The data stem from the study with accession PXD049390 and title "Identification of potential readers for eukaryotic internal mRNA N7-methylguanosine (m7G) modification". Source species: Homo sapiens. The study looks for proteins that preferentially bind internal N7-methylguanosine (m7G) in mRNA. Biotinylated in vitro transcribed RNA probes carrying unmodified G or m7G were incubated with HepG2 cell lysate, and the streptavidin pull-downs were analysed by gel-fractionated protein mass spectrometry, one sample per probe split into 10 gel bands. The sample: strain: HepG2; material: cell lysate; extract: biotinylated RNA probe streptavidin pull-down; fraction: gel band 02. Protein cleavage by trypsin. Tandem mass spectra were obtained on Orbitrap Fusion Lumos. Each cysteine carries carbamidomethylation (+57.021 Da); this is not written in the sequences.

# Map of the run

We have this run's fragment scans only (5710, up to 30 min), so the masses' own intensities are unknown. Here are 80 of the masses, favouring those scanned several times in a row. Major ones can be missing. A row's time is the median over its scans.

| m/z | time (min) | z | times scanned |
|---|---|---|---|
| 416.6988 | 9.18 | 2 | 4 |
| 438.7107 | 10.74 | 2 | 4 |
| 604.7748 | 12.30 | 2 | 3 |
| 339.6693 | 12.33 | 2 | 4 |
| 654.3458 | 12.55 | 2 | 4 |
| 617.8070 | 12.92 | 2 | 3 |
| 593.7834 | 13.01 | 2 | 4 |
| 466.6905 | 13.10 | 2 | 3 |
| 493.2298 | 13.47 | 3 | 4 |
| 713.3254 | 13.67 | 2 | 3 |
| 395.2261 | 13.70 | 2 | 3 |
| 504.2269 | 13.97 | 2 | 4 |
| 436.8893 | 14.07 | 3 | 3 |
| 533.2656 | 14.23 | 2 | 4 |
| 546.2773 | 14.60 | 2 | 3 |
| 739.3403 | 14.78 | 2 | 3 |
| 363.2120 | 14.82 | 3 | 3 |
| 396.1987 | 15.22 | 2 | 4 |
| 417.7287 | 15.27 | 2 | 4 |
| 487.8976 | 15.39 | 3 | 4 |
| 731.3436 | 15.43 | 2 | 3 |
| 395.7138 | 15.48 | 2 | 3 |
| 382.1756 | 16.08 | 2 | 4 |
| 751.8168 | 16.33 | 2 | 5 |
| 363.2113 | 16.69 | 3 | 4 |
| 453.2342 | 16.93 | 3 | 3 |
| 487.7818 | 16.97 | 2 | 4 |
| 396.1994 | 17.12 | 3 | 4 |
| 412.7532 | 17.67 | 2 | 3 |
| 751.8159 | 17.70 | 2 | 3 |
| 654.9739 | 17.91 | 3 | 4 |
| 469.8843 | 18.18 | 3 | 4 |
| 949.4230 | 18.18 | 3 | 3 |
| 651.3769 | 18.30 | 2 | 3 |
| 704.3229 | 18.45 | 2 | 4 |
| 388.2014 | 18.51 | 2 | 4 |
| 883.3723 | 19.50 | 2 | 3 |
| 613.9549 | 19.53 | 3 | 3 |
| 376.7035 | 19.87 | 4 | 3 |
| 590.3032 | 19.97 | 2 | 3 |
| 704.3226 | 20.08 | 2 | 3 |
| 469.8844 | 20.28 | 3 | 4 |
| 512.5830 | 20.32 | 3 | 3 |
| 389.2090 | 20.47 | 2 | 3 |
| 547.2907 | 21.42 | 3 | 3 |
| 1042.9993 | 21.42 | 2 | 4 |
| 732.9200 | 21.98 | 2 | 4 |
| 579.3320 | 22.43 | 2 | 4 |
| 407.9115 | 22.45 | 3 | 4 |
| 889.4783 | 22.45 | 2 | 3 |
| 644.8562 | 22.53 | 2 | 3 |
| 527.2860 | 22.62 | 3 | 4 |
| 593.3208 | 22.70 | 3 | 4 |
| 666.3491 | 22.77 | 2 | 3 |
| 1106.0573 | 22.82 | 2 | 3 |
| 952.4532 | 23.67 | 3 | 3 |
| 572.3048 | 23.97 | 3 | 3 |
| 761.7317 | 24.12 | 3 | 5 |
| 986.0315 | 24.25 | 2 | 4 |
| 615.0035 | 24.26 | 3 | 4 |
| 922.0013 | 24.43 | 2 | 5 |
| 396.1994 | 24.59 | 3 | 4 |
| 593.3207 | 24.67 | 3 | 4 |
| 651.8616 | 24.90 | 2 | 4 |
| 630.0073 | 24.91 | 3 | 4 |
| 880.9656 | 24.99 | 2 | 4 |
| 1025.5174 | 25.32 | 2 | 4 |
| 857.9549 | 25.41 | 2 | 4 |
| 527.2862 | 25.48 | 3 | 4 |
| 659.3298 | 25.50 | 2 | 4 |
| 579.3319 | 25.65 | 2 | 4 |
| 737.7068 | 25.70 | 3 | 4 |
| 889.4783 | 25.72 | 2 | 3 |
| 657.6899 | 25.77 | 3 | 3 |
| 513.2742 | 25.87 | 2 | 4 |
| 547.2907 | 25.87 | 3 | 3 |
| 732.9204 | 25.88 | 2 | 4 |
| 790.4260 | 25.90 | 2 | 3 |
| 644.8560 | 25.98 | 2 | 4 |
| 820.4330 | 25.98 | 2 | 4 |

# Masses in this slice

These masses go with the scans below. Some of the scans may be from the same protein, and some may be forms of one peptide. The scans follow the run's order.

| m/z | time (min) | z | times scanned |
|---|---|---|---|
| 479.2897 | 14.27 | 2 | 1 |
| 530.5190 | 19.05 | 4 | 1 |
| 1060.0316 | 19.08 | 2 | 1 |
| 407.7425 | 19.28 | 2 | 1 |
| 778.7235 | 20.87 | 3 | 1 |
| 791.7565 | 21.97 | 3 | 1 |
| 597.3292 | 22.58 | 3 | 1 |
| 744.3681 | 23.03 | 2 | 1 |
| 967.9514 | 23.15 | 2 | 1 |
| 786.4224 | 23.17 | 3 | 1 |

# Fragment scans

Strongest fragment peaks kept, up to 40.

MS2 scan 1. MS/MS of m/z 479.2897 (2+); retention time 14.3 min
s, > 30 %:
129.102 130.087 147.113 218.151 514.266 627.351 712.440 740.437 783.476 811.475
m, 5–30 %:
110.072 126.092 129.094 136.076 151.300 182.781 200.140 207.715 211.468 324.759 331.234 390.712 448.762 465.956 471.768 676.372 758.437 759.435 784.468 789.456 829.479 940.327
Ranked matches: {"VREEILAK": "favoured, 75%"}
Fragment matches: 740.437 (b6); 811.475 (b7); 627.351 (b5); 147.113 (y1); 129.102 (y1-H2O); 218.151 (y2); 712.440 (a6); 130.087 (y1-NH3); 783.476 (a7); 514.266 (b4); 200.140 (y2-H2O); 331.234 (y3)

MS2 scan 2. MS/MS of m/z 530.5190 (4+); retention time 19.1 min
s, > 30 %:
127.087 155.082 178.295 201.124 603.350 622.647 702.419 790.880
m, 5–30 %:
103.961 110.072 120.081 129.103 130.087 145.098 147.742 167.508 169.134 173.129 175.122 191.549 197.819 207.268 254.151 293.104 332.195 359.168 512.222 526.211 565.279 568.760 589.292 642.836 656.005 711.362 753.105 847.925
Ranked matches: {"GPVTALCHCNGHLVSAIGQK": "probable, 90%"}
Fragment matches: 155.082 (b2); 127.087 (a2); 622.647 (y17^3); 603.350 (y6); 790.880 (y14^2); 702.419 (y7); 201.124 (VT internal); 332.195 (y3); 565.279 (y15^3); 254.151 (b3); 110.072 (Imm-H); 129.103 (y1-H2O); 173.129 (VT-CO internal); 130.087 (y1-NH3)

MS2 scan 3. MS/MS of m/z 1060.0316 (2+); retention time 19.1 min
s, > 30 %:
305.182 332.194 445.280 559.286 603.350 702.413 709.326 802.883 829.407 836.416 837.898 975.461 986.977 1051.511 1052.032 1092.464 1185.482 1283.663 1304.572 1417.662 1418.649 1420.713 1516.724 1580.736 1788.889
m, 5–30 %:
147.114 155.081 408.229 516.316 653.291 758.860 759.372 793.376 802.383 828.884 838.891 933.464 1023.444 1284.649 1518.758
The same neutral mass as scan 2, at another charge and at about the same time. Shared peaks include that scan's b2, y3, y6 and y7.
Ranked matches: {"GPVTALCHCNGHLVSAIGQK": "secure, 99%"}
Fragment matches: 332.194 (y3); 603.350 (y6); 445.280 (y4); 1051.511 (prec-NH3^2); 837.898 (b16^2); 1516.724 (b14); 1420.713 (y13); 709.326 (b13^2); 1417.662 (b13); 702.413 (y7); 1580.736 (y14); 836.416 (b8); 1304.572 (b12); 802.883 (b15^2+i); 1283.663 (y12); 1092.464 (b10-H2O); 986.977 (b19^2); 933.464 (y17^2); 758.860 (b14^2); 802.383 (b15^2); 838.891 (y15-NH3^2); 516.316 (y5); 828.884 (b16-H2O^2); 408.229 (b5-H2O); 793.376 (b15-H2O^2); 147.114 (y1); 155.081 (b2)

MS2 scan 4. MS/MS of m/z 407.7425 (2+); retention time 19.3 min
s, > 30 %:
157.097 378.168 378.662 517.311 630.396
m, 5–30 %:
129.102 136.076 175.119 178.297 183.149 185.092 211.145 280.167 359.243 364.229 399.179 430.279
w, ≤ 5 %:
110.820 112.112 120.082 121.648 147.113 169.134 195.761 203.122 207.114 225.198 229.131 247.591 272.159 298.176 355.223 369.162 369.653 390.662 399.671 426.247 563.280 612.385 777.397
Ranked matches: {"SPLSALAR": "probable, 95%"}
Fragment matches: 517.311 (y5); 630.396 (y6); 157.097 (a2); 185.092 (b2); 183.149 (PL-CO internal); 430.279 (y4); 175.119 (y1); 364.229 (y7^2); 211.145 (PL internal); 280.167 (b3-H2O); 359.243 (y3); 298.176 (b3); 355.223 (y7-H2O^2); 612.385 (y6-H2O); 229.131 (y2-NH3); 272.159 (LSA internal)

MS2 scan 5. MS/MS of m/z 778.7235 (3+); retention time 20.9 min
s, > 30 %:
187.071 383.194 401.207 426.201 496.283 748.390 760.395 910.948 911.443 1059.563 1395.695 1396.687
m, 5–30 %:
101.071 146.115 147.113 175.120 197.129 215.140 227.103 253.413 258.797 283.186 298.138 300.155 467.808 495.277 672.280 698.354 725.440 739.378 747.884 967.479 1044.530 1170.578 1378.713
Ranked matches: {"DALTLPEAQPQNSEN[Deamidated]GALHVTK": "favoured, 75%", "DALTLPEAQPQN[Deamidated]SENGALHVTK": "outside chance, 10%"}
Fragment matches for the first candidate: 911.443 (y17^2+i); 383.194 (b4-H2O); 910.948 (y17^2); 1396.687 (y13+i); 1395.695 (y13); 426.201 (PEAQ internal); 496.283 (b5-H2O); 187.071 (b2); 401.207 (b4); 300.155 (b3); 698.354 (y13^2); 967.479 (y18^2); 725.440 (y7); 1170.578 (y11); 215.140 (LT internal); 227.103 (PE internal); 197.129 (LT-H2O internal); 147.113 (y1); 101.071 (Imm-Q)

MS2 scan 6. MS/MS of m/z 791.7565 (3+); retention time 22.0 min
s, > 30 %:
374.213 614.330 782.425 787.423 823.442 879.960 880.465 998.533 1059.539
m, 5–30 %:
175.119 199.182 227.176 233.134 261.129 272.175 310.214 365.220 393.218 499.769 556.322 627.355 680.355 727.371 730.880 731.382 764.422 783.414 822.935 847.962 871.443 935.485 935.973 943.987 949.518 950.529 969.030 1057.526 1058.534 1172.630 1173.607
Ranked matches: {"LLM[Oxidation]LQNALTTM[Oxidation]LPHHAGLNPR": "secure, 99%"}
Fragment matches: 782.425 (b7-H2O); 998.533 (y9); 374.213 (b3); 880.465 (y16^2+i); 879.960 (y16^2); 823.442 (y15^2+i); 787.423 (y14^2); 731.382 (y13^2+i); 822.935 (y15^2); 935.485 (y17-NH3^2); 199.182 (a2); 943.987 (y17^2); 783.414 (b7-NH3); 227.176 (b2); 730.880 (y13^2); 764.422 (y7); 627.355 (y6); 233.134 (LM[Oxidation]-CO internal); 261.129 (LM[Oxidation] internal); 499.769 (y9^2); 556.322 (y5); 680.355 (y12^2); 272.175 (y2); 175.119 (y1); 847.962 (y16-CH4SO^2); 871.443 (y16-NH3^2); 310.214 (b3-CH4SO)

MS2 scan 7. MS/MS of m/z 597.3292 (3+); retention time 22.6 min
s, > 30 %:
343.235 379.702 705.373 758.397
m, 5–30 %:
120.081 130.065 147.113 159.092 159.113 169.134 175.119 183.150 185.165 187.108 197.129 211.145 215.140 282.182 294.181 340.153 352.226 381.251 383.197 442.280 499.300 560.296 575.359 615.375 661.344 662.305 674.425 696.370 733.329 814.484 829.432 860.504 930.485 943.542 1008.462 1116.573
Ranked matches: {"VPLAPPVWTAPTFTHR": "secure, 99%"}
Fragment matches: 758.397 (y6); 705.373 (y12^2); 379.702 (y6^2); 159.092 (Imm-W); 197.129 (b2); 674.425 (b7); 829.432 (y7); 169.134 (a2); 930.485 (y8); 661.344 (y5); 175.119 (y1); 575.359 (b6); 560.296 (y4); 120.081 (Imm-F); 282.182 (PLA internal); 943.542 (b9-H2O); 1116.573 (y9); 381.251 (b4); 183.150 (PL-CO internal); 211.145 (PL internal); 294.181 (PPV internal); 860.504 (b8); 696.370 (y12-H2O^2)

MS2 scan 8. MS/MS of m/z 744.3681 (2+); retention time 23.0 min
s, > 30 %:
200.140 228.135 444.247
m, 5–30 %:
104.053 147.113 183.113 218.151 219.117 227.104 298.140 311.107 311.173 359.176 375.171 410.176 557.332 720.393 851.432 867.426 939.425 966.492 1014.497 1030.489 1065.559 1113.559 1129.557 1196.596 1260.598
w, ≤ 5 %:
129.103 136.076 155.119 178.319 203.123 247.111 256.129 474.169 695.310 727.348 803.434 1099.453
Ranked matches: {"NLMVYM[Oxidation]YLPEAK": "uncertain, 50%", "NLM[Oxidation]VYMYLPEAK": "uncertain, 50%"}
Fragment matches for the first candidate: 444.247 (y4); 200.140 (a2); 228.135 (b2); 359.176 (b3); 1030.489 (y8); 218.151 (y2); 1260.598 (y10); 720.393 (y6); 1129.557 (y9); 966.492 (y8-CH4SO); 1196.596 (y10-CH4SO); 557.332 (y5); 104.053 (Imm-M); 867.426 (y7); 298.140 (PEA internal); 1065.559 (y9-CH4SO); 311.107 (YM[Oxidation] internal); 410.176 (VYM[Oxidation] internal); 227.104 (PE internal); 147.113 (y1); 129.103 (y1-H2O); 474.169 (YM[Oxidation]Y internal); 803.434 (y7-CH4SO); 136.076 (Imm-Y)

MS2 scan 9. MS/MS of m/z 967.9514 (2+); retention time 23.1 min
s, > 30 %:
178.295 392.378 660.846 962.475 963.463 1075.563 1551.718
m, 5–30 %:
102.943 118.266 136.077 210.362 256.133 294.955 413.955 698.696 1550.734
Ranked matches: {"SPAESCDLLGDIQTCIR": "probable, 90%"}
Fragment matches: 962.475 (y8); 1075.563 (y9); 1550.734 (y13); 256.133 (b3)

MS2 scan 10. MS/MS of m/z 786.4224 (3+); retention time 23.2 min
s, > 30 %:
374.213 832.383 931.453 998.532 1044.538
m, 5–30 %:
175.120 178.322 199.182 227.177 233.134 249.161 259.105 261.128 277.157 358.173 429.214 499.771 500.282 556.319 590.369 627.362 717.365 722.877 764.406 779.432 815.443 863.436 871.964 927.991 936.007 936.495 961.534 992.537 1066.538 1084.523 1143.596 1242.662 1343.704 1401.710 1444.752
Compared with scan 6, the neutral mass is about 16.00 Da lighter. Shared peaks include scan 6's b2, b3, y1, y5, y6, y9 and y9^2. Moved by the same mass, divided by the ion's charge: that scan's y13^2 to 722.877, y14^2 to 779.432, y16^2 to 871.964, y17^2 to 936.007.
Ranked matches: {"LLM[Oxidation]LQNALTTMLPHHAGLNPR": "secure, 99%"}
Fragment matches: 998.532 (y9); 374.213 (b3); 871.964 (y16^2); 227.177 (b2); 199.182 (a2); 499.771 (y9^2); 556.319 (y5); 722.877 (y13^2); 992.537 (y18^2); 779.432 (y14^2); 1444.752 (y13); 627.362 (y6); 936.007 (y17^2); 175.120 (y1); 261.128 (LM[Oxidation] internal); 1343.704 (y12); 233.134 (LM[Oxidation]-CO internal); 1242.662 (y11)

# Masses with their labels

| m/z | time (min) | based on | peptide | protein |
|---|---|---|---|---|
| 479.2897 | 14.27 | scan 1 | VREEILAK (uncertain) | XRN2, if the peptide is right |
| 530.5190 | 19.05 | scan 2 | GPVTALCHCNGHLVSAIGQK | CPSF1 |
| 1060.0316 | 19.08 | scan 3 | GPVTALCHCNGHLVSAIGQK | CPSF1 |
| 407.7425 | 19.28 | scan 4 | SPLSALAR | MYBBP1A |
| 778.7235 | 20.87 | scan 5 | DALTLPEAQPQNSEN[Deamidated]GALHVTK (site uncertain) | TAF1C |
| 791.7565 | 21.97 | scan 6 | LLM[Oxidation]LQNALTTM[Oxidation]LPHHAGLNPR | CPSF1 |
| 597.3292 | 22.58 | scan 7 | VPLAPPVWTAPTFTHR | TAF1C |
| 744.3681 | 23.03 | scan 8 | NLMVYM[Oxidation]YLPEAK (site uncertain) | CPSF1 |
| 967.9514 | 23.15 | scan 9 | SPAESCDLLGDIQTCIR | MYBBP1A |
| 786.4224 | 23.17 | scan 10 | LLM[Oxidation]LQNALTTMLPHHAGLNPR | CPSF1 |

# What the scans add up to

- Scans 2, 3, 6, 8 and 10: 3 peptides of Cleavage and polyadenylation specificity factor subunit 1 (CPSF1, Q10570). These scans cover residues 1170-1189, 1277-1288 and 1359-1379 of its 1443 residues.
- Scans 4 and 9: 2 peptides of Myb-binding protein 1A (MYBBP1A, Q9BQG0). These scans cover residues 609-625 and 1290-1297 of its 1328 residues.
- Scans 5 and 7: 2 peptides of TATA box-binding protein-associated factor RNA polymerase I subunit C (TAF1C, Q15572). These scans cover residues 33-54 and 646-661 of its 869 residues.